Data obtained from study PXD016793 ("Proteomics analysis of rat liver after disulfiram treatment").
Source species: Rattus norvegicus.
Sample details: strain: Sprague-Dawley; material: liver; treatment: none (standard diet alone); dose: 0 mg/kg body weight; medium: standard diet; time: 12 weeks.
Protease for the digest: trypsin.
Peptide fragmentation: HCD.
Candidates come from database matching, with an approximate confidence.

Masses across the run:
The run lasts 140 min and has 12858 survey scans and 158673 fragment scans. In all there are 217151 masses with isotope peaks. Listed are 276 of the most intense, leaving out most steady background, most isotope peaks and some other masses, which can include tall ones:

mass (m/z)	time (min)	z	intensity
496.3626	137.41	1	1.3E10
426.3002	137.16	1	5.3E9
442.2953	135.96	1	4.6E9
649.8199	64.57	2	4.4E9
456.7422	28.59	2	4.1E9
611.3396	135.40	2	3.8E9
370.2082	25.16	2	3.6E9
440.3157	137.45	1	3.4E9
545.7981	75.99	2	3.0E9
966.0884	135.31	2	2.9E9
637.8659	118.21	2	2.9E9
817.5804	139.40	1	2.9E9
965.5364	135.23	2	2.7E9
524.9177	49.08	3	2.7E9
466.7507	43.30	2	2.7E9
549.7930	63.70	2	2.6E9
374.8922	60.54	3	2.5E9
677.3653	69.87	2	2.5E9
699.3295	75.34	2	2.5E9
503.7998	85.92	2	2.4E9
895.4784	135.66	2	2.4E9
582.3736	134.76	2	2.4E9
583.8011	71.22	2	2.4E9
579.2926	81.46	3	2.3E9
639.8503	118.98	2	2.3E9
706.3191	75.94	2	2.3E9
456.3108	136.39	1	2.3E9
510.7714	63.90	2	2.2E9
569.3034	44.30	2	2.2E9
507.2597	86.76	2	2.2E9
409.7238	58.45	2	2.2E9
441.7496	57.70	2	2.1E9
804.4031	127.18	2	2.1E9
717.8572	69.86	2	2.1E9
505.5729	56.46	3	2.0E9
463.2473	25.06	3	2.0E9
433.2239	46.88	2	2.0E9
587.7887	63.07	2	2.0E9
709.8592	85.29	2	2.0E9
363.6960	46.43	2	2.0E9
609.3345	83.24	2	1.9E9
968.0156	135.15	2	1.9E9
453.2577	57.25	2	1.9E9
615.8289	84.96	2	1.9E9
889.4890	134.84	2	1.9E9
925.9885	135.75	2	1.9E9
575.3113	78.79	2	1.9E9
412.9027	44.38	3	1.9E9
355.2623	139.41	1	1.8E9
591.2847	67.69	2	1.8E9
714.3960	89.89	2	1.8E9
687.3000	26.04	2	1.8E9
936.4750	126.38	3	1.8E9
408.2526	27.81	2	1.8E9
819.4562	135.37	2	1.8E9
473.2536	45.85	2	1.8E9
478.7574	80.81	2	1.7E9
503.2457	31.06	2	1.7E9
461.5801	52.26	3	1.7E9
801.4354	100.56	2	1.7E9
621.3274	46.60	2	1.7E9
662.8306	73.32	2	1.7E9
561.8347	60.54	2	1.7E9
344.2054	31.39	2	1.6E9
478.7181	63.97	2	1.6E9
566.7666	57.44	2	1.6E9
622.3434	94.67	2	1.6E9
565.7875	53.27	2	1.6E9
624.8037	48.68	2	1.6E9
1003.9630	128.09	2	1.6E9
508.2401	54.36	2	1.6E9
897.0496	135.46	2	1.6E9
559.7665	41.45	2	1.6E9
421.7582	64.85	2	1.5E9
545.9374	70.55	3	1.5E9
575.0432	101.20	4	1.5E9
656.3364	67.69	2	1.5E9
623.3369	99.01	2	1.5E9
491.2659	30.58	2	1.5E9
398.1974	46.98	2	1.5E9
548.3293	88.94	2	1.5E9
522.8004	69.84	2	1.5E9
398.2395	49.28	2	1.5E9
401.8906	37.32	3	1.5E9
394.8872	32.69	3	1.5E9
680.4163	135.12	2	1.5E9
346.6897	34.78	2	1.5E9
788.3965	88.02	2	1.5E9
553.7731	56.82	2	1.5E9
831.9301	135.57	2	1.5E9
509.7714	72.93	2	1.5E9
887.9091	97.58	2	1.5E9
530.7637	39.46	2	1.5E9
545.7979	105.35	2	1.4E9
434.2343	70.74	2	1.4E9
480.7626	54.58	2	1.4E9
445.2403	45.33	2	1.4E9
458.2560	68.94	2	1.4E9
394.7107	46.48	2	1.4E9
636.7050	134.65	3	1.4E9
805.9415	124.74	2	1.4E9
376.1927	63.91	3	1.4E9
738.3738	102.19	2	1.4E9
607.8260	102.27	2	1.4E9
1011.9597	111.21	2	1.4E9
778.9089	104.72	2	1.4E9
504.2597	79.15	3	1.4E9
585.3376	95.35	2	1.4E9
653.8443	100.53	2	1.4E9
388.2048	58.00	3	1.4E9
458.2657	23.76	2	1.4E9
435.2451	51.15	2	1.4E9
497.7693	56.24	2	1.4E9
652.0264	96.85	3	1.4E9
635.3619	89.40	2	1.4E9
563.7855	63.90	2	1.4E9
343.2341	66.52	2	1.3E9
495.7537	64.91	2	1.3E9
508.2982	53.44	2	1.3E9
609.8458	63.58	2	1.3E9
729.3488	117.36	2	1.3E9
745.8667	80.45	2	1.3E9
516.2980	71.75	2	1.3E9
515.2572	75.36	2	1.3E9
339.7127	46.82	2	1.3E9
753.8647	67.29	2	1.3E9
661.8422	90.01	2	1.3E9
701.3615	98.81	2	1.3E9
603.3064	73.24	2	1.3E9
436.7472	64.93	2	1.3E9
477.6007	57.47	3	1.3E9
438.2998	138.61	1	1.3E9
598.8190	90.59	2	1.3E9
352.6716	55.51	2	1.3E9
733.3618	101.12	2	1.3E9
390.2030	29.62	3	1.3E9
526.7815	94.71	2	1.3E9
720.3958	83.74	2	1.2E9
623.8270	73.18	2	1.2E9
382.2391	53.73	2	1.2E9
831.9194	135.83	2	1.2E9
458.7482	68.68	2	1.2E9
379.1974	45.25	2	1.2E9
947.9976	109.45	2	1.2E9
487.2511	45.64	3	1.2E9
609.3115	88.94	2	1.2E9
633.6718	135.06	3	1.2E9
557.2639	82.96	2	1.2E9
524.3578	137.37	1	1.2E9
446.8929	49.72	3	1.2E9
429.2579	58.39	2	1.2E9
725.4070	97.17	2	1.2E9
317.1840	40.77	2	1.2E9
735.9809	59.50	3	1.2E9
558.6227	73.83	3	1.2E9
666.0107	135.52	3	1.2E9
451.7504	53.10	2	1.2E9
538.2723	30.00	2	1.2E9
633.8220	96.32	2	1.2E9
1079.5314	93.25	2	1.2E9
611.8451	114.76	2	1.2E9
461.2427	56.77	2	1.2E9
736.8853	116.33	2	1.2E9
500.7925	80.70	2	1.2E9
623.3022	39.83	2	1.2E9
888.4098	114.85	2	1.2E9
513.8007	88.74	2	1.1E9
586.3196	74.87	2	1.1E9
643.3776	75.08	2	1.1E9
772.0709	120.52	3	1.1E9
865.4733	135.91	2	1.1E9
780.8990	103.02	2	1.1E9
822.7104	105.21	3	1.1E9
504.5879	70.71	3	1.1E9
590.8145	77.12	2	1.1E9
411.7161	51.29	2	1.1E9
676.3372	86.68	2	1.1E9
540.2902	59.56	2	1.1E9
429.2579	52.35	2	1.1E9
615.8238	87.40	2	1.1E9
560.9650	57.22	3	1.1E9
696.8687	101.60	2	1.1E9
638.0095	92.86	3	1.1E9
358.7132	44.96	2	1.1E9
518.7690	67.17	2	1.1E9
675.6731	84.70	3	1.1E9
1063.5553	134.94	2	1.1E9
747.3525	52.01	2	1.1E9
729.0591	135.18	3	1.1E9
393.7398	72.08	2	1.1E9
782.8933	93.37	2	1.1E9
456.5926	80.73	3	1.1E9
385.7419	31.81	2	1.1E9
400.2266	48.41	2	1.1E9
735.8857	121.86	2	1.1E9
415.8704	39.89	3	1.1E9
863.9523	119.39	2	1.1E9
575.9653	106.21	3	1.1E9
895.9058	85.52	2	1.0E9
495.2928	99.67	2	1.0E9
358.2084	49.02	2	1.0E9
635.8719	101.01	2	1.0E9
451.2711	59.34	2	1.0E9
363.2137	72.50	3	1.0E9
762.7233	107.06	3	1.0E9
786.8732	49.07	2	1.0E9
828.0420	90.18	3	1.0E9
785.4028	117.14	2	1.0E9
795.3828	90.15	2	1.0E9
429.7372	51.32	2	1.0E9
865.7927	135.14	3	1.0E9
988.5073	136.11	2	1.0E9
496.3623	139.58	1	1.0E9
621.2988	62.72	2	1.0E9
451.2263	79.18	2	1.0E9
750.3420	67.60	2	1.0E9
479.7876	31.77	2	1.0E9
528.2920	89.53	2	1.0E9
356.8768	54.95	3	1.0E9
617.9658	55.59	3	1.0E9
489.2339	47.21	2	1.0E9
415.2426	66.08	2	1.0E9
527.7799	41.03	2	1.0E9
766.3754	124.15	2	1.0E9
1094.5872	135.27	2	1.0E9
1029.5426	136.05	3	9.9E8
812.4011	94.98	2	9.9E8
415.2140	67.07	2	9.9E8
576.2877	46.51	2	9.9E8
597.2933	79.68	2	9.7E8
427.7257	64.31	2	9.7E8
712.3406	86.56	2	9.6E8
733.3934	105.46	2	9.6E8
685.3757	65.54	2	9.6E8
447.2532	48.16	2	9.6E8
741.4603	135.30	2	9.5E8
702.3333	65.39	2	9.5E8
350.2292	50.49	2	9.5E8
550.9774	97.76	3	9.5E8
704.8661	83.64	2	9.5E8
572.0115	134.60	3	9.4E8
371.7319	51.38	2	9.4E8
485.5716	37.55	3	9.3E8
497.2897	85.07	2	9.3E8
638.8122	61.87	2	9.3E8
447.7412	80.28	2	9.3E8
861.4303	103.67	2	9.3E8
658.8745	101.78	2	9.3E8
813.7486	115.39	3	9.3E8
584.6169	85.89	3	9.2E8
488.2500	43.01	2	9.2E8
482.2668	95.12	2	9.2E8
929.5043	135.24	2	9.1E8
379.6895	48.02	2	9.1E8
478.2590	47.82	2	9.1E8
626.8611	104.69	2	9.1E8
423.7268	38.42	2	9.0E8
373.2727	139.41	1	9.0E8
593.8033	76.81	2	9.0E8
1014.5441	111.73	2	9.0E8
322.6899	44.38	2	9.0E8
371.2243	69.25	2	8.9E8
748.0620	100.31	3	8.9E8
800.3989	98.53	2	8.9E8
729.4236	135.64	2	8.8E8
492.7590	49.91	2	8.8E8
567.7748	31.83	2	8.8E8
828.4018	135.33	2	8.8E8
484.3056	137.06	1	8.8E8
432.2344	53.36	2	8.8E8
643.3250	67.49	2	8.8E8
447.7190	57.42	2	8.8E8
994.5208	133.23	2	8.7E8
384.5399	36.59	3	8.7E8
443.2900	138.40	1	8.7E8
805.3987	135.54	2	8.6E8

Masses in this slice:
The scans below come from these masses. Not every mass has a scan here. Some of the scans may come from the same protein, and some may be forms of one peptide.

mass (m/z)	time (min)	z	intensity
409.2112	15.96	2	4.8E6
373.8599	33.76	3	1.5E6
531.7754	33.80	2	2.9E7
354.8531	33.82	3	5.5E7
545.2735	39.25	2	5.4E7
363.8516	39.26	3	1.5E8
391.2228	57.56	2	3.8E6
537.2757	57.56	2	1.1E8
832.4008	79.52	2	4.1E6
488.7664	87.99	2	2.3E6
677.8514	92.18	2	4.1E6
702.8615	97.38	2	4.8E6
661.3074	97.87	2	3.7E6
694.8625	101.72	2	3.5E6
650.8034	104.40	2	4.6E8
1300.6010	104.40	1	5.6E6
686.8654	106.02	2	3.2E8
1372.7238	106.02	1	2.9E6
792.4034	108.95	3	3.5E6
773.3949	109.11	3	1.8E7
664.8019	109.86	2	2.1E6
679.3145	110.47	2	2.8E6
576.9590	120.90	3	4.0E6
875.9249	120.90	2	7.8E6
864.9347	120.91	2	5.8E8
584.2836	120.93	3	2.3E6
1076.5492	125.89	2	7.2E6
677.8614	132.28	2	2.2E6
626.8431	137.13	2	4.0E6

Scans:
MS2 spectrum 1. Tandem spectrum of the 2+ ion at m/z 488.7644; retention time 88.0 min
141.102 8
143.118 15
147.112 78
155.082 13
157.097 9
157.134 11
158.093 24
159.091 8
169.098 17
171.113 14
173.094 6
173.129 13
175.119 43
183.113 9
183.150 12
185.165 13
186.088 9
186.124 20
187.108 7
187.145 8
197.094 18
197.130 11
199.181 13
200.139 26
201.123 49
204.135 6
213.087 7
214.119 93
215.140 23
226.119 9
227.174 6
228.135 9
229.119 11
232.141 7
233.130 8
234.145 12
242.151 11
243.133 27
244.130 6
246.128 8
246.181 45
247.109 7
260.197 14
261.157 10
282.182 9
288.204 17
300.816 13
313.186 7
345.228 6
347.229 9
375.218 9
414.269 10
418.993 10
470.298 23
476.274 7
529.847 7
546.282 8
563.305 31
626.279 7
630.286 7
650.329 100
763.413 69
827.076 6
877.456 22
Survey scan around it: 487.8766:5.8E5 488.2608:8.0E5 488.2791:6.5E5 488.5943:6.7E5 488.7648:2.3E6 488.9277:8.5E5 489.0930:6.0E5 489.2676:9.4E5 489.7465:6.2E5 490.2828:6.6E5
Identified fragments: {"y1+": 175.119, "y2+": 232.141, "y3+": 345.228, "y6+": 650.329, "y7+": 763.413, "y8+": 877.456, "b2+": 214.119, "y1-NH3+": 158.093, "b2-NH3+": 197.094, "a2+": 186.124}
Proposed peptide: VNISSMLGR [very high, 99%]
Protein: D-beta-hydroxybutyrate dehydrogenase, mitochondrial (Bdh1, P29147)

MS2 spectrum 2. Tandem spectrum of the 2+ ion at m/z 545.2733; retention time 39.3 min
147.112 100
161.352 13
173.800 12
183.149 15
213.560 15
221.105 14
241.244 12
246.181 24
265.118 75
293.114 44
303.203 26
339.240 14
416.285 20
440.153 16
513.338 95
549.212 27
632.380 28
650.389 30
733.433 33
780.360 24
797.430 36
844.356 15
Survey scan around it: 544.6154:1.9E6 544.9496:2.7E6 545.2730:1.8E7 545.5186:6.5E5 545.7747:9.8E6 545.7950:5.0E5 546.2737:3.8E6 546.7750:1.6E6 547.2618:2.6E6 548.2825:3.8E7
Identified fragments: {"y1+": 147.112, "y2+": 246.181, "y3+": 303.203, "y4+": 416.285, "y5+": 513.338, "y6+": 650.389, "y7+": 797.430, "b2+": 293.114, "b3+": 440.153, "b7+": 844.356, "y7-CH4SO+": 733.433, "b7-CH4SO+": 780.360, "a2+": 265.118}
Proposed peptide: YEM(ox)HPLGVK [very high, 99%]
Protein: D-beta-hydroxybutyrate dehydrogenase, mitochondrial (Bdh1, P29147)

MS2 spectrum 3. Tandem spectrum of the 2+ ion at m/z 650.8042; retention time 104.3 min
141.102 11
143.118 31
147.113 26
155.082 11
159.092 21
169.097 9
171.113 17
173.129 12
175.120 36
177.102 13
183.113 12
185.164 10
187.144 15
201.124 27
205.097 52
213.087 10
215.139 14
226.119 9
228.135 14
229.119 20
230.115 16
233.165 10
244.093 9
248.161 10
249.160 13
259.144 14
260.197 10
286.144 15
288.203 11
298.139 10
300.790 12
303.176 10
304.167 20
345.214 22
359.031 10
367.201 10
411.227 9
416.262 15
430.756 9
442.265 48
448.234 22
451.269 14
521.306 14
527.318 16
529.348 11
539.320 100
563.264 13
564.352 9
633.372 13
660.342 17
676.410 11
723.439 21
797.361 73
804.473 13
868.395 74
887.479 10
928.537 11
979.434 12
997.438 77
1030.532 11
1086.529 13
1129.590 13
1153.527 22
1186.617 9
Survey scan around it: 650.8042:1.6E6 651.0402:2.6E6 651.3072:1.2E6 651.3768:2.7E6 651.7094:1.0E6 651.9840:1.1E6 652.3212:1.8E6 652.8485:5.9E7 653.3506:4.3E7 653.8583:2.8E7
Identified fragments: {"y1+": 175.120, "y2+": 288.203, "y3+": 448.234, "y4+": 563.264, "y6+": 797.361, "y7+": 868.395, "y8+": 997.438, "y10+": 1153.527, "b2+": 205.097, "b3+": 304.167, "y8-H2O+": 979.434, "a2+": 177.102}
Proposed peptide: FGVEAFSDC(cam)LR [very high, 99%]
Protein: D-beta-hydroxybutyrate dehydrogenase, mitochondrial (Bdh1, P29147)
Probably mixed in: KADVIPVHYYLIPPPTK (3+, m/z 651.04): y1+ 147.113, y2+ 248.161, y3+ 345.214, y4+ 442.265, b5+ 527.318, y5+ 539.320, b7+ 723.439

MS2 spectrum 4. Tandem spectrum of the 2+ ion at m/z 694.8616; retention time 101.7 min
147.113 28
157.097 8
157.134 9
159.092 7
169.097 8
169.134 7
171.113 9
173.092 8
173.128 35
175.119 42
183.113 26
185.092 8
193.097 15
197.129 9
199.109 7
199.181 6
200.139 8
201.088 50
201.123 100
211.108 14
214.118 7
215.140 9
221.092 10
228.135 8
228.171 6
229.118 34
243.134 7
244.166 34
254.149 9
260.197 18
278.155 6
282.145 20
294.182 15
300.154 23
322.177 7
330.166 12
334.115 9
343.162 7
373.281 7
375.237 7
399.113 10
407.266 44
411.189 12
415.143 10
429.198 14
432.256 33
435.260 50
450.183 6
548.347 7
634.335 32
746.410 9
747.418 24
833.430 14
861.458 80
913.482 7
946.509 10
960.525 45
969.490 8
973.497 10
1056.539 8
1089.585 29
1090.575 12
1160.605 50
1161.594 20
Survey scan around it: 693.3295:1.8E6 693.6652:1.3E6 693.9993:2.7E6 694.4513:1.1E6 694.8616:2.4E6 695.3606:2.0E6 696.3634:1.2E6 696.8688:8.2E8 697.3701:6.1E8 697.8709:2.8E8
Identified fragments: {"y1+": 175.119, "y3+": 375.237, "y4+": 432.256, "y5+": 634.335, "y6+": 747.418, "y7+": 861.458, "y8+": 960.525, "y9+": 1089.585, "y10+": 1160.605, "b2+": 229.118, "b3+": 300.154, "b4+": 429.198, "b2-H2O+": 211.108, "b3-H2O+": 282.145, "b4-H2O+": 411.189, "a2+": 201.123, "internal VA": 171.113, "internal AE-CO": 173.092, "internal NL-CO": 200.139, "internal AE": 201.088, "internal VN": 214.118, "internal NL": 228.135, "internal EVN": 343.162, "immonium W": 159.092}
Proposed peptide: EVAEVNLW(ox)GTVR [high, 90%]
Protein: D-beta-hydroxybutyrate dehydrogenase, mitochondrial (Bdh1, P29147)

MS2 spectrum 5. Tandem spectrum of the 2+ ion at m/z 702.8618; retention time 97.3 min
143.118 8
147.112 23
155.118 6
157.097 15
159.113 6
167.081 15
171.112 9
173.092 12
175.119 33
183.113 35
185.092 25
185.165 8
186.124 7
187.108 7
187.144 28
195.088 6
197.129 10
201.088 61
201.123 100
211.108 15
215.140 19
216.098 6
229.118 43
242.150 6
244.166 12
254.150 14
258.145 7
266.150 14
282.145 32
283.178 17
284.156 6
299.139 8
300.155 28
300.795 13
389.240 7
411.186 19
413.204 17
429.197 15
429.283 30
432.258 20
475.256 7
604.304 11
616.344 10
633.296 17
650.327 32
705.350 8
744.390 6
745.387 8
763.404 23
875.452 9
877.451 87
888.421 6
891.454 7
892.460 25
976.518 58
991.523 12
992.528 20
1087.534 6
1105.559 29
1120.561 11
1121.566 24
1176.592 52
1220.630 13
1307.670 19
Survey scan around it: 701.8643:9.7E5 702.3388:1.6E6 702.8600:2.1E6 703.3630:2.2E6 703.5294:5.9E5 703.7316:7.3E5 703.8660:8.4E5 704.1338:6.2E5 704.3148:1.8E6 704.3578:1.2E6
Against scan 4, the neutral mass is about 16.00 Da heavier. The peaks in common include scan 4's b2+, b3+, b4+, y1+ and y4+. Moved by the same mass: scan 4's y5+ to 650.327, y6+ to 763.404, y7+ to 877.451, y8+ to 976.518, y10+ to 1176.592.
Identified fragments: {"y1+": 175.119, "y4+": 432.258, "y5+": 650.327, "y6+": 763.404, "y7+": 877.451, "y8+": 976.518, "y9+": 1105.559, "y10+": 1176.592, "b2+": 229.118, "b3+": 300.155, "b4+": 429.197, "y5-NH3+": 633.296, "b2-H2O+": 211.108, "b3-H2O+": 282.145, "b4-H2O+": 411.186, "a2+": 201.123, "internal VA-CO": 143.118, "internal VA": 171.112, "internal AE-CO": 173.092, "internal AE": 201.088, "internal GTV": 258.145}
Proposed peptide: EVAEVNLW(diox)GTVR [high, 90%]
Protein: D-beta-hydroxybutyrate dehydrogenase, mitochondrial (Bdh1, P29147)

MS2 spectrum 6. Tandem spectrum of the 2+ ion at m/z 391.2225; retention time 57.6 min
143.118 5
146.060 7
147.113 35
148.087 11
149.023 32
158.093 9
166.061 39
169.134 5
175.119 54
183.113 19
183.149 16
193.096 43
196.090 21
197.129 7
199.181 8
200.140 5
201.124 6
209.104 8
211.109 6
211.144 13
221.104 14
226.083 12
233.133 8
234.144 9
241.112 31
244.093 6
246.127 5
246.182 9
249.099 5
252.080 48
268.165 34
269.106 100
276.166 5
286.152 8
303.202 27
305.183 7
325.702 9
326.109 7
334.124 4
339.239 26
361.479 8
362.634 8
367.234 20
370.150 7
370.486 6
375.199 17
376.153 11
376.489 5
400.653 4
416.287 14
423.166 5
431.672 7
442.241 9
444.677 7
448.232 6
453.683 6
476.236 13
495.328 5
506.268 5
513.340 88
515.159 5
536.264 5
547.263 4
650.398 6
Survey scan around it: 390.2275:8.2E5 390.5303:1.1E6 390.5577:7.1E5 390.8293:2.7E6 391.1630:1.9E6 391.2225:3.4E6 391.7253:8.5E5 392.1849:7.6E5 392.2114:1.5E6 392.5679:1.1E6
Relative to scan 2, the neutral mass is about 308.10 Da lighter. Shared peaks include that scan's y1+, y2+, y3+, y4+, y5+ and y6+. Shifted by that mass: that scan's b7+ to 536.264 (b5+ here).
Identified fragments: {"y1+": 147.113, "y2+": 246.182, "y3+": 303.202, "y4+": 416.287, "y5+": 513.340, "y6+": 650.398, "y6++": 325.702, "b2+": 269.106, "b5+": 536.264, "a2+": 241.112, "internal PLG": 268.165, "internal PLGV": 367.234}
Proposed peptide: MHPLGVK [very high, 99%]
Protein: D-beta-hydroxybutyrate dehydrogenase, mitochondrial (Bdh1, P29147)

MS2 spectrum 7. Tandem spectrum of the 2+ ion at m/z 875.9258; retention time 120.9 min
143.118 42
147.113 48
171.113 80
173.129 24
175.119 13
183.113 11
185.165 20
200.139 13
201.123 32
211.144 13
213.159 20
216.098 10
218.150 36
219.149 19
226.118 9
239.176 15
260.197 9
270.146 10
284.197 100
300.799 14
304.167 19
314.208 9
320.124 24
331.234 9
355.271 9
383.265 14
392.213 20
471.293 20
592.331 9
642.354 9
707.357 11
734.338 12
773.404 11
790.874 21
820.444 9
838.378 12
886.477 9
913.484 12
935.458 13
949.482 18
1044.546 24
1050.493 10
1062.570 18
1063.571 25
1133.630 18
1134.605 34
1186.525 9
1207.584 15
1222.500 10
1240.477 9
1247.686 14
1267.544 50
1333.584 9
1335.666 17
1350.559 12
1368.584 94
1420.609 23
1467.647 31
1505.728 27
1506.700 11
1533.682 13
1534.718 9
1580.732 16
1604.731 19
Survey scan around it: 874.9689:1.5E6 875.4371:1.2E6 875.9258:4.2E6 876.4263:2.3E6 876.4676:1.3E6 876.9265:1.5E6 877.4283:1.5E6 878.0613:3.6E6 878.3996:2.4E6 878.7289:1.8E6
Identified fragments: {"y1+": 147.113, "y2+": 218.150, "y3+": 331.234, "y9+": 913.484, "y10+": 1050.493, "y12+": 1267.544, "y13+": 1368.584, "y14+": 1467.647, "y14++": 734.338, "y15+": 1580.732, "y15++": 790.874, "b2+": 171.113, "b3+": 284.197, "b4+": 383.265, "b8+": 838.378, "b12+": 1186.525, "b13+": 1333.584, "b14+": 1420.609, "b15+": 1533.682, "b16+": 1604.731, "y2-H2O+": 200.139, "y2-NH3+": 201.123, "y3-NH3+": 314.208, "y13-H2O+": 1350.559, "a2+": 143.118, "a4+": 355.271, "internal VL-CO": 185.165, "internal VL": 213.159}
Proposed peptide: AVLVTGC(cam)DSGFGFSLAK plus a sodium ion in place of a proton (+21.982 Da), site not determined [high, 90%]
Protein: D-beta-hydroxybutyrate dehydrogenase, mitochondrial (Bdh1, P29147)

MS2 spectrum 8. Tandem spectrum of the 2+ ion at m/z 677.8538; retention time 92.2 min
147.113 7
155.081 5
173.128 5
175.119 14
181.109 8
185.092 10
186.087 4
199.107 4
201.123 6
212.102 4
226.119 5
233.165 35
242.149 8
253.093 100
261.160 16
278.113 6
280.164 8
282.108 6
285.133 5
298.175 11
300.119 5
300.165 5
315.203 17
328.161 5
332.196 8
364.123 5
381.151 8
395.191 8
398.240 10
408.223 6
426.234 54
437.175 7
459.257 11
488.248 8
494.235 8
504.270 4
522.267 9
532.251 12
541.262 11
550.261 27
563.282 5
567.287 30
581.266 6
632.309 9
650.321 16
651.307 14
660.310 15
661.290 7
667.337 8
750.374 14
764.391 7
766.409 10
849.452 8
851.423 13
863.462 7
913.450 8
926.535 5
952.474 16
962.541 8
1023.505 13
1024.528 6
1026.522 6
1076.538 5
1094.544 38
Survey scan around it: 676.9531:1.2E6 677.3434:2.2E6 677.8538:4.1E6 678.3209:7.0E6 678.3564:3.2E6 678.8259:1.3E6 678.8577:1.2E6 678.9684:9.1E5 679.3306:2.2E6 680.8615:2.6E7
Identified fragments: {"y1+": 175.119, "y4+": 488.248, "y5+": 651.307, "y6+": 764.391, "y7+": 851.423, "y8+": 952.474, "y9+": 1023.505, "y10+": 1094.544, "b2+": 261.160, "b3+": 332.196, "y10-H2O+": 1076.538, "b8-H2O+": 849.452, "a2+": 233.165}
Proposed peptide: FIAATSLYSPER [very high, 99%]
Protein: D-beta-hydroxybutyrate dehydrogenase, mitochondrial (Bdh1, P29147)

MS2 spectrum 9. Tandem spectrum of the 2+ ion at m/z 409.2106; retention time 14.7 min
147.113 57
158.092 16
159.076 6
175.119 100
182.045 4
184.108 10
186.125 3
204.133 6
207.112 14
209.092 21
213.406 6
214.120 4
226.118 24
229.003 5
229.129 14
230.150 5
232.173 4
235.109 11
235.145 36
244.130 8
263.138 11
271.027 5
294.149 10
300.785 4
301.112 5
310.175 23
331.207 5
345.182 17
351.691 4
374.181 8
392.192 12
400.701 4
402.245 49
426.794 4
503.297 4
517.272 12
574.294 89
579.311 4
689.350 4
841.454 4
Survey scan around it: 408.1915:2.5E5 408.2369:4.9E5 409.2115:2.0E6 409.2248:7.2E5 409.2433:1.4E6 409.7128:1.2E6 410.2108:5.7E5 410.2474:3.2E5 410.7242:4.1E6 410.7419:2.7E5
Identified fragments: {"y1+": 175.119, "y3+": 331.207, "y4+": 402.245, "y5+": 517.272, "y6+": 574.294, "b2+": 244.130, "y1-NH3+": 158.092, "b2-H2O+": 226.118, "b5-H2O++": 235.109, "parent-NH3++": 400.701, "internal KG": 186.125, "internal GDAG": 301.112}
Proposed peptide: DKGDAGVR [very high, 98%]
Protein: D-beta-hydroxybutyrate dehydrogenase, mitochondrial (Bdh1, P29147)

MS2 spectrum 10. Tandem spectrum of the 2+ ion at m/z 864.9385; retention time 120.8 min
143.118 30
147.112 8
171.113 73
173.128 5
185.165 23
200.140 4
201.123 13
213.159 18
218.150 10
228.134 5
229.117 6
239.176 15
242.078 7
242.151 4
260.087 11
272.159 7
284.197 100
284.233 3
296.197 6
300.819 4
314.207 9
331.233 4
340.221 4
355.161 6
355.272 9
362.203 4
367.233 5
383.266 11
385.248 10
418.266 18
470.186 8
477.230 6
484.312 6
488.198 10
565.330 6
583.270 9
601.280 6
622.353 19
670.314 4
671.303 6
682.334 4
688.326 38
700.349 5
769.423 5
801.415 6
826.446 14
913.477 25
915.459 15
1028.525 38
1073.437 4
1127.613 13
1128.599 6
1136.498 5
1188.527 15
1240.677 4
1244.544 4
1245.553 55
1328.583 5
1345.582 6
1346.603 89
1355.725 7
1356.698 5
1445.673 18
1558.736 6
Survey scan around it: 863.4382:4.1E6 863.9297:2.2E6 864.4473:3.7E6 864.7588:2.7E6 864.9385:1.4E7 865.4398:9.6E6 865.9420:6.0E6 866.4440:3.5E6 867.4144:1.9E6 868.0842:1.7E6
Against scan 7, this peptide measures about 21.97 Da lighter. The peaks in common include that scan's b2+, b3+, b4+, y1+, y2+, y3+ and y9+. Moved by the same mass: that scan's y12+ to 1245.553, y13+ to 1346.603, y14+ to 1445.673.
Identified fragments: {"y1+": 147.112, "y2+": 218.150, "y3+": 331.233, "y4+": 418.266, "y5+": 565.330, "y6+": 622.353, "y7+": 769.423, "y8+": 826.446, "y9+": 913.477, "y11+": 1188.527, "y12+": 1245.553, "y13+": 1346.603, "y14+": 1445.673, "b2+": 171.113, "b3+": 284.197, "b4+": 383.266, "b5+": 484.312, "y2-H2O+": 200.140, "y2-NH3+": 201.123, "y3-NH3+": 314.207, "y13-H2O+": 1328.583, "a2+": 143.118, "a4+": 355.272, "internal VL-CO": 185.165, "internal VL": 213.159, "internal SLA": 272.159}
Proposed peptide: AVLVTGC(cam)DSGFGFSLAK [very high, 99%]
Protein: D-beta-hydroxybutyrate dehydrogenase, mitochondrial (Bdh1, P29147)
Probably mixed in: DGSIDLVINLPNNNTK (2+, m/z 863.95): b3+ 260.087, y3+ 362.203, b5+ 488.198, b6+ 601.280, b7+ 700.349

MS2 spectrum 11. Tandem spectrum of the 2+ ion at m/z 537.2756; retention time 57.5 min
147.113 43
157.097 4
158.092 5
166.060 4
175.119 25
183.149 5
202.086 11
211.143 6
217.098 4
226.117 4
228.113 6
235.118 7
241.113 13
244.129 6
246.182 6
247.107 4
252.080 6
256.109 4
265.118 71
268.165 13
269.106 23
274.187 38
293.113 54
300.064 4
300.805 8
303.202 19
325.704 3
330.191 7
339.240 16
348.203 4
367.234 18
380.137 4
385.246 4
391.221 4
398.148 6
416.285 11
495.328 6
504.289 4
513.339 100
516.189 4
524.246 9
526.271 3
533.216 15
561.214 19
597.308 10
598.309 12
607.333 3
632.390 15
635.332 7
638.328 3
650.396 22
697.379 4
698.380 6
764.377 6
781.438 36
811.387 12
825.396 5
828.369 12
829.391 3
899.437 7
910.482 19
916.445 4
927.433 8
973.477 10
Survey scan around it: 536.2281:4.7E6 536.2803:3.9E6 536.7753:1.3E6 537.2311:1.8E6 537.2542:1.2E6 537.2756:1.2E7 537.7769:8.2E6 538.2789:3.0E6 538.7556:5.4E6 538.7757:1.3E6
Relative to scan 2, this peptide measures about 16.00 Da lighter. Shared peaks include that scan's b2+, y1+, y2+, y3+, y4+, y5+ and y6+. Moved by the same mass: that scan's b7+ to 828.369, y7+ to 781.438.
Identified fragments: {"y1+": 147.113, "y2+": 246.182, "y3+": 303.202, "y4+": 416.285, "y5+": 513.339, "y6+": 650.396, "y6++": 325.704, "y7+": 781.438, "y7++": 391.221, "y8+": 910.482, "b2+": 293.113, "b4+": 561.214, "b7+": 828.369, "b8+": 927.433, "a2+": 265.118, "a4+": 533.216, "a8+": 899.437, "internal GV": 157.097, "internal PL-CO": 183.149, "internal PL": 211.143, "internal HP": 235.118, "internal MH-CO": 241.113, "internal PLG": 268.165, "internal MH": 269.106, "internal HPL": 348.203, "internal PLGV": 367.234, "internal EMH-H2O": 380.137, "internal EMH": 398.148}
Proposed peptide: YEMHPLGVK [very high, 99%]
Protein: D-beta-hydroxybutyrate dehydrogenase, mitochondrial (Bdh1, P29147)

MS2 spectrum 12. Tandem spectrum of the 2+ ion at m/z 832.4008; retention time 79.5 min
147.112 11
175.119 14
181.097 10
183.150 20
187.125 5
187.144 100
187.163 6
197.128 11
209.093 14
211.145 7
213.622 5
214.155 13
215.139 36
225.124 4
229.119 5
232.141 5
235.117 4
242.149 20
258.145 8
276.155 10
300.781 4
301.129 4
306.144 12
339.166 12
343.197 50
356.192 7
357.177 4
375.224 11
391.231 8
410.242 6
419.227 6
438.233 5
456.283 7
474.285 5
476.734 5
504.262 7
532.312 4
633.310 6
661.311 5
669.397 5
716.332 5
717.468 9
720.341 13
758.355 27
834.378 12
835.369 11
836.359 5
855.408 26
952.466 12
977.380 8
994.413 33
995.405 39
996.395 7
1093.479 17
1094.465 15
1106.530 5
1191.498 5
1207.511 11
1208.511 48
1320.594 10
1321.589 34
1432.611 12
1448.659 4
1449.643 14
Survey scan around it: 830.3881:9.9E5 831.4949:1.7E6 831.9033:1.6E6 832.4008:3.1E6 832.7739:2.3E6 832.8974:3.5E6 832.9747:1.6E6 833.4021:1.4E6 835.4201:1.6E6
Identified fragments: {"y1+": 147.112, "y2+": 276.155, "y3+": 375.224, "y4+": 504.262, "y5+": 633.310, "y6+": 720.341, "y7+": 835.369, "y8+": 995.405, "y9+": 1094.465, "y10+": 1208.511, "y11+": 1321.589, "y11++": 661.311, "y12+": 1449.643, "b2+": 215.139, "b3+": 343.197, "b4+": 456.283, "b6+": 669.397, "y2-H2O+": 258.145, "y8-H2O+": 977.380, "y10-NH3+": 1191.498, "y12-NH3+": 1432.611, "y12-H2O++": 716.332, "b2-H2O+": 197.128, "a2+": 187.144, "internal IQ-CO": 214.155, "internal EV": 229.119, "internal IQ": 242.149, "internal QLN": 356.192}
Proposed peptide: TIQLNVC(cam)N(deam)SEEVEK [high, 85%]; or TIQLN(deam)VC(cam)NSEEVEK [very low, 10%]
Protein: D-beta-hydroxybutyrate dehydrogenase, mitochondrial (Bdh1, P29147)

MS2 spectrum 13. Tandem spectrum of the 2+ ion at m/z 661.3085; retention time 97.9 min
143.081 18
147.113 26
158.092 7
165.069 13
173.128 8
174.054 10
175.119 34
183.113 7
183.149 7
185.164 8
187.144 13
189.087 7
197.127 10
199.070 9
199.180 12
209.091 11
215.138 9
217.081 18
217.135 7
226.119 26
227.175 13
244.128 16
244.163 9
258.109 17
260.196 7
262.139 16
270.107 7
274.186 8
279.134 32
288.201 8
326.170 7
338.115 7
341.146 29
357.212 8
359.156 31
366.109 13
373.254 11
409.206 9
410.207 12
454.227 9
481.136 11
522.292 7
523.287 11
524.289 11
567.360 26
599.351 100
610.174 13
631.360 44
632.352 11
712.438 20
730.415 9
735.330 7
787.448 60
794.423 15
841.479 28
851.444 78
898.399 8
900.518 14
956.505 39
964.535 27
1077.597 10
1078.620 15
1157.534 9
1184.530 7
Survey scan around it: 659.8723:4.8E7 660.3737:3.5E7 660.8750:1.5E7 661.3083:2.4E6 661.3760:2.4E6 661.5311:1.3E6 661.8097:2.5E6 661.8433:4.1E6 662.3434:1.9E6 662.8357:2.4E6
Identified fragments: {"y1+": 175.119, "y2+": 274.186, "y3+": 373.254, "y5+": 599.351, "y6+": 712.438, "y7+": 841.479, "y8+": 956.505, "b2+": 366.109, "b3+": 481.136, "b4+": 610.174, "y1-NH3+": 158.092, "y9-NH3+": 1157.534, "a2+": 338.115, "internal PEV": 326.170}
Proposed peptide: M(ox)W(diox)DELPEVVR [high, 90%]
Protein: D-beta-hydroxybutyrate dehydrogenase, mitochondrial (Bdh1, P29147)

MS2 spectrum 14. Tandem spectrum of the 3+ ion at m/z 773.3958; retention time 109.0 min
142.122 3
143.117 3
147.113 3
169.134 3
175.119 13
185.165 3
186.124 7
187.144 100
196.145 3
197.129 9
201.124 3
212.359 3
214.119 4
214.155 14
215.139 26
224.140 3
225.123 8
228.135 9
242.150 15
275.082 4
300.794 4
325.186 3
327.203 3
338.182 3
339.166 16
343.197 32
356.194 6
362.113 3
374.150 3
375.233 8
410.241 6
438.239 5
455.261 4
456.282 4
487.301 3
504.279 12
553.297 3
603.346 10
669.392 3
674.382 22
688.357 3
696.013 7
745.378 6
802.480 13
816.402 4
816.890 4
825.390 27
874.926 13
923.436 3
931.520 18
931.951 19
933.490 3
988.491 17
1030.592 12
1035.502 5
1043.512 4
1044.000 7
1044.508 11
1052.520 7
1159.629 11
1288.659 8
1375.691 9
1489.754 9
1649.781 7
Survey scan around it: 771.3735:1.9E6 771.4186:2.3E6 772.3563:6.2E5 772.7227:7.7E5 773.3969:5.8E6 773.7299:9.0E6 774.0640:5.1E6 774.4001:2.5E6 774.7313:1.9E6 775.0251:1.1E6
Relative to scan 12, the neutral mass is about 654.38 Da heavier. The peaks in common include scan 12's b2+, b3+, b4+ and b6+. Shifted by that mass, divided by the ion's charge: scan 12's y7+ to 1489.754 (y13+ here), y8+ to 1649.781 (y14+ here), y11++ to 988.491 (y17++ here).
Identified fragments: {"y1+": 175.119, "y3+": 375.233, "y4+": 504.279, "y5+": 603.346, "y6+": 674.382, "y7+": 802.480, "y8+": 931.520, "y9+": 1030.592, "y10+": 1159.629, "y12++": 688.357, "y13+": 1489.754, "y13++": 745.378, "y14+": 1649.781, "y14++": 825.390, "y15++": 874.926, "y16++": 931.951, "y17++": 988.491, "y18++": 1052.520, "b2+": 215.139, "b3+": 343.197, "b4+": 456.282, "b6+": 669.392, "y16-NH3++": 923.436, "y18-H2O++": 1043.512, "y18-NH3++": 1044.000, "b2-H2O+": 197.129, "b3-H2O+": 325.186, "b5-NH3+": 553.297, "a2+": 187.144, "internal NV-CO": 186.124, "internal TV": 201.124, "internal NV": 214.119, "internal IQ-CO": 214.155, "internal LN": 228.135, "internal IQ": 242.150, "internal C(cam)N": 275.082, "internal LNV": 327.203, "internal QLN": 356.194, "internal C(cam)NS": 362.113, "internal NVC(cam)": 374.150, "internal QLNV": 455.261, "y18-NH3++ 13C": 1044.508}
Proposed peptide: TIQLNVC(cam)NSEEVEKAVETVR [very high, 99%]
Protein: D-beta-hydroxybutyrate dehydrogenase, mitochondrial (Bdh1, P29147)

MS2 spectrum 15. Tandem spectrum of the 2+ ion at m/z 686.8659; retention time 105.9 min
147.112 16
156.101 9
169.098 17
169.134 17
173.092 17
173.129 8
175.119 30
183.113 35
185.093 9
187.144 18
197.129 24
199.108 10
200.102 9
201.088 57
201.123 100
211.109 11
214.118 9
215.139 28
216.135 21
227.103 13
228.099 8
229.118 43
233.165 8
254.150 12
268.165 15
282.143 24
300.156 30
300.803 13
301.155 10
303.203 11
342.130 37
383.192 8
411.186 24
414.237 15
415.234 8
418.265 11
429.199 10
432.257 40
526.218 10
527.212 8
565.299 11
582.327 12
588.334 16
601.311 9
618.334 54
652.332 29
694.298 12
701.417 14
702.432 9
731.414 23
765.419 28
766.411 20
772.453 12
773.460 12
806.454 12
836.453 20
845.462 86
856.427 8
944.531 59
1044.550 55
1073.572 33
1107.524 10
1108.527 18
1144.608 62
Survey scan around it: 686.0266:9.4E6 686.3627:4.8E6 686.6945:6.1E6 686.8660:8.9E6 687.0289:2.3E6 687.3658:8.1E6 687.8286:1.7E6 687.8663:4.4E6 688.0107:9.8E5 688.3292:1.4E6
Against scan 4, this peptide measures about 15.99 Da lighter. The peaks in common include scan 4's b2+, b3+, b4+, y1+ and y4+. Shifted by that mass: that scan's y5+ to 618.334, y6+ to 731.414, y7+ to 845.462, y8+ to 944.531, y9+ to 1073.572.
Identified fragments: {"y1+": 175.119, "y4+": 432.257, "y5+": 618.334, "y6+": 731.414, "y7+": 845.462, "y8+": 944.531, "y9+": 1073.572, "y10+": 1144.608, "b2+": 229.118, "b3+": 300.156, "b4+": 429.199, "y4-NH3+": 415.234, "y5-NH3+": 601.311, "b2-H2O+": 211.109, "b3-H2O+": 282.143, "b4-H2O+": 411.186, "a2+": 201.123, "internal AE-CO": 173.092, "internal AE": 201.088, "internal VN": 214.118}
Proposed peptide: EVAEVNLWGTVR [very high, 99%]
Protein: D-beta-hydroxybutyrate dehydrogenase, mitochondrial (Bdh1, P29147)
Probably mixed in: LTAQPAPSPEDLALSM(ox)GTIK (3+, m/z 686.03): y1+ 147.112, b2+ 215.139, b4+ 414.237, y4+ 418.265, y5+ 565.299, b6+ 582.327, y6+ 652.332, y7+ 765.419, b8+ 766.411, y8+ 836.453

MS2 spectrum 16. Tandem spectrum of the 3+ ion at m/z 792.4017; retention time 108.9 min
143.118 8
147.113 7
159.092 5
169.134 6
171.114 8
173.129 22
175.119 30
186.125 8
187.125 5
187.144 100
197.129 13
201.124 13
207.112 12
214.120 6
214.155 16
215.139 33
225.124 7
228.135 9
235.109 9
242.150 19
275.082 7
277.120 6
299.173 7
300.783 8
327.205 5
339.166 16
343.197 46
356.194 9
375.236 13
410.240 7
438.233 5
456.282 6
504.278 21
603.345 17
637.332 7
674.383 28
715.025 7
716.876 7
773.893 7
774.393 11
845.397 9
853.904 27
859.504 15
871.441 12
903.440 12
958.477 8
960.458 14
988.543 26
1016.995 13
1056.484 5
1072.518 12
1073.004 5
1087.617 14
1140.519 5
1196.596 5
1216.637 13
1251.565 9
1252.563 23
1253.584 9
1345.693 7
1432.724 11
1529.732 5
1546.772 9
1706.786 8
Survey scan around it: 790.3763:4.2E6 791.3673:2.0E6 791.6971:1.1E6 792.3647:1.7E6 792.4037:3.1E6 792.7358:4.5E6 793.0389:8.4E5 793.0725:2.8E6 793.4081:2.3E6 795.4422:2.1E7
Relative to scan 14, the neutral mass is about 57.02 Da heavier. The peaks in common include scan 14's b2+, b3+, b4+, y1+, y3+, y4+, y5+ and y6+. Shifted by that mass, divided by the ion's charge: that scan's y7+ to 859.504, y8+ to 988.543, y9+ to 1087.617, y10+ to 1216.637, y12++ to 716.876.
Identified fragments: {"y1+": 175.119, "y3+": 375.236, "y4+": 504.278, "y5+": 603.345, "y6+": 674.383, "y7+": 859.504, "y8+": 988.543, "y9+": 1087.617, "y10+": 1216.637, "y11+": 1345.693, "y12+": 1432.724, "y12++": 716.876, "y13+": 1546.772, "y13++": 773.893, "y14+": 1706.786, "y14++": 853.904, "y15++": 903.440, "y16++": 960.458, "y17++": 1016.995, "b2+": 215.139, "b3+": 343.197, "b4+": 456.282, "y13-NH3+": 1529.732, "y14-NH3++": 845.397, "y18-NH3++": 1072.518, "b2-H2O+": 197.129, "a2+": 187.144, "internal AV-CO": 143.118, "internal AV": 171.114, "internal TV-CO": 173.129, "internal NV-CO": 186.125, "internal TV": 201.124, "internal NV": 214.120, "internal IQ-CO": 214.155, "internal LN": 228.135, "internal IQ": 242.150, "internal C(cam)N": 275.082, "internal LNV": 327.205, "internal QLN": 356.194, "y13++ 13C": 774.393}
Proposed peptide: TIQLNVC(cam)NSEEVEK(cam)AVETVR [high, 90%]
Protein: D-beta-hydroxybutyrate dehydrogenase, mitochondrial (Bdh1, P29147)

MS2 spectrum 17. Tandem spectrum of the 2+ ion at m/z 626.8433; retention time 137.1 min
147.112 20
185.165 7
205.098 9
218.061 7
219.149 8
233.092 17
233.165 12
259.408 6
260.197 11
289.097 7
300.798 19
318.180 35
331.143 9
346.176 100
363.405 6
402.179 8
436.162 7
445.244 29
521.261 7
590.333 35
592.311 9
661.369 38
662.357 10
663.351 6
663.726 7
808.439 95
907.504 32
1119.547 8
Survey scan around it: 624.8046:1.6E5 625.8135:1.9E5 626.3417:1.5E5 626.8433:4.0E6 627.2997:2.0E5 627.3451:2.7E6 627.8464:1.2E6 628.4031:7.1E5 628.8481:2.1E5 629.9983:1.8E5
Identified fragments: {"y1+": 147.112, "y2+": 260.197, "y5+": 590.333, "y6+": 661.369, "y7+": 808.439, "y8+": 907.504, "b2+": 233.092, "b3+": 346.176, "b4+": 445.244, "b5+": 592.311, "b6+": 663.351, "a2+": 205.098, "a3+": 318.180, "internal GC(cam)": 218.061, "internal AGC(cam)": 289.097, "internal GC(cam)L": 331.143, "internal AGC(cam)L": 402.179, "internal FAGC(cam)": 436.162}
Proposed peptide: (fo)-GFLVFAGC(cam)LLK [high, 90%]
Protein: D-beta-hydroxybutyrate dehydrogenase, mitochondrial (Bdh1, P29147)

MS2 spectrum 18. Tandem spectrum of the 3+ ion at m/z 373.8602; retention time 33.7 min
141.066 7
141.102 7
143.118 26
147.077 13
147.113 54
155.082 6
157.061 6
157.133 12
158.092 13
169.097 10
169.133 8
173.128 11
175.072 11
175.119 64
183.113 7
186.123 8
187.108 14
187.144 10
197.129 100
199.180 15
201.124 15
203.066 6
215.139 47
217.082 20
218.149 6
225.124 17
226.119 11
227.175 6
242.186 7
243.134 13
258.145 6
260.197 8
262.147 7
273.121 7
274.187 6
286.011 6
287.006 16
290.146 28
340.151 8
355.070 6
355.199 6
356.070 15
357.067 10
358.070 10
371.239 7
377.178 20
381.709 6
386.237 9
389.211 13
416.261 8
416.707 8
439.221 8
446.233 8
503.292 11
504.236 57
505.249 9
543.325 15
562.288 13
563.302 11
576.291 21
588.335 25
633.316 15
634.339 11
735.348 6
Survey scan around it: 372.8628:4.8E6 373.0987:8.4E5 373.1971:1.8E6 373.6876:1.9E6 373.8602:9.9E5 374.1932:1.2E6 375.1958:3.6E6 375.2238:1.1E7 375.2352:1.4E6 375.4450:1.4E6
Identified fragments: {"y1+": 175.119, "y2+": 290.146, "y3+": 377.178, "y4+": 562.288, "y6++": 381.709, "y7++": 439.221, "b2+": 243.134, "y1-NH3+": 158.092, "y2-NH3+": 273.121, "b2-H2O+": 225.124, "b3-H2O+": 340.151, "a2+": 215.139, "internal SLK(cam)": 386.237}
Proposed peptide: ELDSLK(cam)SDR [high, 90%]
Protein: D-beta-hydroxybutyrate dehydrogenase, mitochondrial (Bdh1, P29147)

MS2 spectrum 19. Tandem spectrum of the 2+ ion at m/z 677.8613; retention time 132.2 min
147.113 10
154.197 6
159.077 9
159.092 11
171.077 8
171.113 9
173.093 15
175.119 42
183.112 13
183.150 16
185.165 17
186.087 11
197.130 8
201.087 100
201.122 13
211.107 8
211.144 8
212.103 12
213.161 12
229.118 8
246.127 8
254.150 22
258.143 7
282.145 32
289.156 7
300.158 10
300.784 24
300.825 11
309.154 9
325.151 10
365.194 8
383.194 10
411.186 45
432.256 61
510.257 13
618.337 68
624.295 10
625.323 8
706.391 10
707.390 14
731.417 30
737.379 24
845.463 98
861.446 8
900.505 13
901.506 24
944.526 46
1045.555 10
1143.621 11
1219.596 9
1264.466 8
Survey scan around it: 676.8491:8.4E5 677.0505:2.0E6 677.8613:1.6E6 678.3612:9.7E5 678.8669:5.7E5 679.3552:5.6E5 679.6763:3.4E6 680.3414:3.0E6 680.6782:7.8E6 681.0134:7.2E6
Identified fragments: none made
Proposed peptide: no confident match

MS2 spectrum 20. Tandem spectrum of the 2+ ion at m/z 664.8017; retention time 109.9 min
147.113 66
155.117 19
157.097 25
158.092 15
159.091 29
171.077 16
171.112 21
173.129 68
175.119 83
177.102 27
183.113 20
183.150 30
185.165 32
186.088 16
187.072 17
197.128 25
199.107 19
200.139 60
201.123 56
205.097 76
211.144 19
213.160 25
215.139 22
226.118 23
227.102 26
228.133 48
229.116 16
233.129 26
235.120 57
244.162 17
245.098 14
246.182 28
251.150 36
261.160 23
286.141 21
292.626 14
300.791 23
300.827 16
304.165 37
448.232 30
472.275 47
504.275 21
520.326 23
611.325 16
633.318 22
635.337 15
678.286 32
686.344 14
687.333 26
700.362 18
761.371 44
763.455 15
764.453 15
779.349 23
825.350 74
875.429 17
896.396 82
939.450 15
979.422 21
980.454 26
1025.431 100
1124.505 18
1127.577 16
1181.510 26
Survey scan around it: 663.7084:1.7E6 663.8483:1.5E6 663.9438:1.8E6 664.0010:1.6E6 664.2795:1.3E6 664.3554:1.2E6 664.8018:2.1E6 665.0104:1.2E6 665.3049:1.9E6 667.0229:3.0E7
Relative to scan 3, this peptide measures about 27.99 Da heavier. Recurring here: that scan's b2+, b3+, y1+ and y3+. Shifted by that mass: that scan's y6+ to 825.350, y7+ to 896.396, y8+ to 1025.431, y10+ to 1181.510.
Identified fragments: {"y1+": 175.119, "y3+": 448.232, "y5+": 678.286, "y6+": 825.350, "y7+": 896.396, "y8+": 1025.431, "y9+": 1124.505, "y10+": 1181.510, "b2+": 205.097, "b3+": 304.165, "y1-NH3+": 158.092, "a2+": 177.102, "internal GVE": 286.141}
Proposed peptide: FGVEAFS(fo)DC(cam)LR [high, 90%]
Protein: D-beta-hydroxybutyrate dehydrogenase, mitochondrial (Bdh1, P29147)

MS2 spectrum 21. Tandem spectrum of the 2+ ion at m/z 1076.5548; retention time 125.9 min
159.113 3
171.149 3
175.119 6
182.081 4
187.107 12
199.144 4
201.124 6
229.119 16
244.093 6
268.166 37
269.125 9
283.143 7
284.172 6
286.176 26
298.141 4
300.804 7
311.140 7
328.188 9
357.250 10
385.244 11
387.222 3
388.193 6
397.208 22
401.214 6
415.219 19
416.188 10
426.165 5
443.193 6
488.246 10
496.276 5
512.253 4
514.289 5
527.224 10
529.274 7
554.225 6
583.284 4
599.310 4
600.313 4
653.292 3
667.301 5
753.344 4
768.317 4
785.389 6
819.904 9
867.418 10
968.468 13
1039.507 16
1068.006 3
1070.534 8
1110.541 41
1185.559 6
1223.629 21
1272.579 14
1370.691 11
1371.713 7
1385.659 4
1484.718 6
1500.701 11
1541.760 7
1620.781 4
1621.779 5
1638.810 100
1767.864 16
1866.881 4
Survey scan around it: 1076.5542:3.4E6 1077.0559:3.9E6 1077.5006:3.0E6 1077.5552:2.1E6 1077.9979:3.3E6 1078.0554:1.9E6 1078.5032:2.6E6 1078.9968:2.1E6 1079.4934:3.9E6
Identified fragments: none made
Proposed peptide: no confident match

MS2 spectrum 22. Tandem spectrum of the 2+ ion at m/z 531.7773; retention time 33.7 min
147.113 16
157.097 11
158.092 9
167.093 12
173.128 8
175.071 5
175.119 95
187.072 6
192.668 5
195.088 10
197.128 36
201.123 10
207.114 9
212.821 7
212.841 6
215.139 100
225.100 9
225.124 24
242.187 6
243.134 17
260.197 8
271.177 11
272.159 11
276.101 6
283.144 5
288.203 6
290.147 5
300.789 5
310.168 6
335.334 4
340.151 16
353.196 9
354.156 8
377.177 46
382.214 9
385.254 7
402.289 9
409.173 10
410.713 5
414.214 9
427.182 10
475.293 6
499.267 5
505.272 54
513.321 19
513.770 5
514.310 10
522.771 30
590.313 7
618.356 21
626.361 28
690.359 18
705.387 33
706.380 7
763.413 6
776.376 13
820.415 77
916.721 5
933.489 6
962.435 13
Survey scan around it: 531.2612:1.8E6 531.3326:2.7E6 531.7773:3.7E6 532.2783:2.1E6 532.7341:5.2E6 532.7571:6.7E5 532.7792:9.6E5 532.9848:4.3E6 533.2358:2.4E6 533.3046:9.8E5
Relative to scan 18, the neutral mass is about 57.02 Da lighter. Shared peaks include that scan's b2+, y1+, y2+ and y3+. Moved by the same mass, divided by the ion's charge: scan 18's y4+ to 505.272, y6++ to 353.196, y7++ to 410.713.
Identified fragments: {"y1+": 175.119, "y2+": 290.147, "y3+": 377.177, "y4+": 505.272, "y5+": 618.356, "y6+": 705.387, "y6++": 353.196, "y7+": 820.415, "y7++": 410.713, "y8+": 933.489, "b2+": 243.134, "y1-NH3+": 158.092, "b2-H2O+": 225.124, "b3-H2O+": 340.151, "b4-H2O+": 427.182, "a2+": 215.139, "parent-H2O++": 522.771, "internal SL-CO": 173.128, "internal SL": 201.123, "internal LK": 242.187}
Proposed peptide: ELDSLKSDR [very high, 99%]
Protein: D-beta-hydroxybutyrate dehydrogenase, mitochondrial (Bdh1, P29147)

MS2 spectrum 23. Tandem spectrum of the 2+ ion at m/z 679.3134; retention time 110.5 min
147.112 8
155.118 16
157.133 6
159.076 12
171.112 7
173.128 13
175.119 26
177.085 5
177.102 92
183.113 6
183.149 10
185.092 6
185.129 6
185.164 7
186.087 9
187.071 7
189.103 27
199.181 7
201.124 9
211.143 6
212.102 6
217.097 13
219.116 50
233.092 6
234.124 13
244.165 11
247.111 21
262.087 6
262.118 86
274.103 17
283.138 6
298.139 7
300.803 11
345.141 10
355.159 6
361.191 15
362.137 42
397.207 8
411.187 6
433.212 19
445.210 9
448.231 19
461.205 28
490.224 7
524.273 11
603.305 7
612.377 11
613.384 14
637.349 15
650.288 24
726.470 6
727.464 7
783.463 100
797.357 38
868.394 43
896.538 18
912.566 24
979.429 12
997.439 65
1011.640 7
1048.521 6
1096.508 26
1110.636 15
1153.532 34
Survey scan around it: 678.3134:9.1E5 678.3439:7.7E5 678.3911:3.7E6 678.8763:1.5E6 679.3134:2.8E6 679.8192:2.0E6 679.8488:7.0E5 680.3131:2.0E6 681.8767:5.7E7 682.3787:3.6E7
Relative to scan 3, the neutral mass is about 57.02 Da heavier. The peaks in common include that scan's y1+, y3+, y6+, y7+, y8+ and y10+. Shifted by that mass: that scan's b2+ to 262.118, b3+ to 361.191.
Identified fragments: {"y1+": 175.119, "y3+": 448.231, "y5+": 650.288, "y6+": 797.357, "y7+": 868.394, "y8+": 997.439, "y9+": 1096.508, "y10+": 1153.532, "b2+": 262.118, "b3+": 361.191, "b4+": 490.224, "y8-H2O+": 979.429, "a1+": 177.102, "a2+": 234.124}
Proposed peptide: (cam)-FGVEAFSDC(cam)LR [high, 85%]
Protein: D-beta-hydroxybutyrate dehydrogenase, mitochondrial (Bdh1, P29147)

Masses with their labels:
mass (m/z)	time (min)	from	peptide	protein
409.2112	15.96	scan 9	DKGDAGVR	Bdh1
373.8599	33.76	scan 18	ELDSLK(cam)SDR	Bdh1
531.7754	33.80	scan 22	ELDSLKSDR	Bdh1
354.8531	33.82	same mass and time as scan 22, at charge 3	ELDSLKSDR	Bdh1
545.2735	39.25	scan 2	YEM(ox)HPLGVK	Bdh1
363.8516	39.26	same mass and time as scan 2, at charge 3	YEM(ox)HPLGVK	Bdh1
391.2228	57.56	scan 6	MHPLGVK	Bdh1
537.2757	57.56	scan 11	YEMHPLGVK	Bdh1
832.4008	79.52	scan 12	TIQLNVC(cam)N(deam)SEEVEK (site uncertain)	Bdh1
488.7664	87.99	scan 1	VNISSMLGR	Bdh1
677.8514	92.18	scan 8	FIAATSLYSPER	Bdh1
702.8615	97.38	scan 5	EVAEVNLW(diox)GTVR	Bdh1
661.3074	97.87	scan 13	M(ox)W(diox)DELPEVVR	Bdh1
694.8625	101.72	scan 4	EVAEVNLW(ox)GTVR	Bdh1
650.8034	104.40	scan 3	FGVEAFSDC(cam)LR	Bdh1
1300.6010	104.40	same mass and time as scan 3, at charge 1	FGVEAFSDC(cam)LR	Bdh1
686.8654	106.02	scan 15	EVAEVNLWGTVR	Bdh1
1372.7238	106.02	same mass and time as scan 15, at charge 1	EVAEVNLWGTVR	Bdh1
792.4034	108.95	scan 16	TIQLNVC(cam)NSEEVEK(cam)AVETVR	Bdh1
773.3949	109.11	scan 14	TIQLNVC(cam)NSEEVEKAVETVR	Bdh1
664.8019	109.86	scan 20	FGVEAFS(fo)DC(cam)LR	Bdh1
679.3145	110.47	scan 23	(cam)-FGVEAFSDC(cam)LR	Bdh1
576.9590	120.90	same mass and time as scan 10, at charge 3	AVLVTGC(cam)DSGFGFSLAK	Bdh1
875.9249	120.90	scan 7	AVLVTGC(cam)DSGFGFSLAK, carrying a sodium ion in place of a proton (+21.982 Da) at an undetermined site	Bdh1
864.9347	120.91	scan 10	AVLVTGC(cam)DSGFGFSLAK	Bdh1
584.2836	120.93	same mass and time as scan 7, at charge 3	AVLVTGC(cam)DSGFGFSLAK + a sodium ion in place of a proton (+21.982 Da) (site open)	Bdh1
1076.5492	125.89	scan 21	unknown	-
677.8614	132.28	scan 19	unknown	-
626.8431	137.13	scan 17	(fo)-GFLVFAGC(cam)LLK	Bdh1

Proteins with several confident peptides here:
- Scans 1, 2, 3, 4, 5, 6, 7, 8, 9, 10, 11, 12, 13, 14, 15, 16, 17, 18, 20, 22 and 23: 13 peptides of D-beta-hydroxybutyrate dehydrogenase, mitochondrial (Bdh1, P29147). These scans cover residues 57-73, 79-106, 109-128, 163-174, 191-199, 213-232, 241-252 and 260-269 of its 343 residues.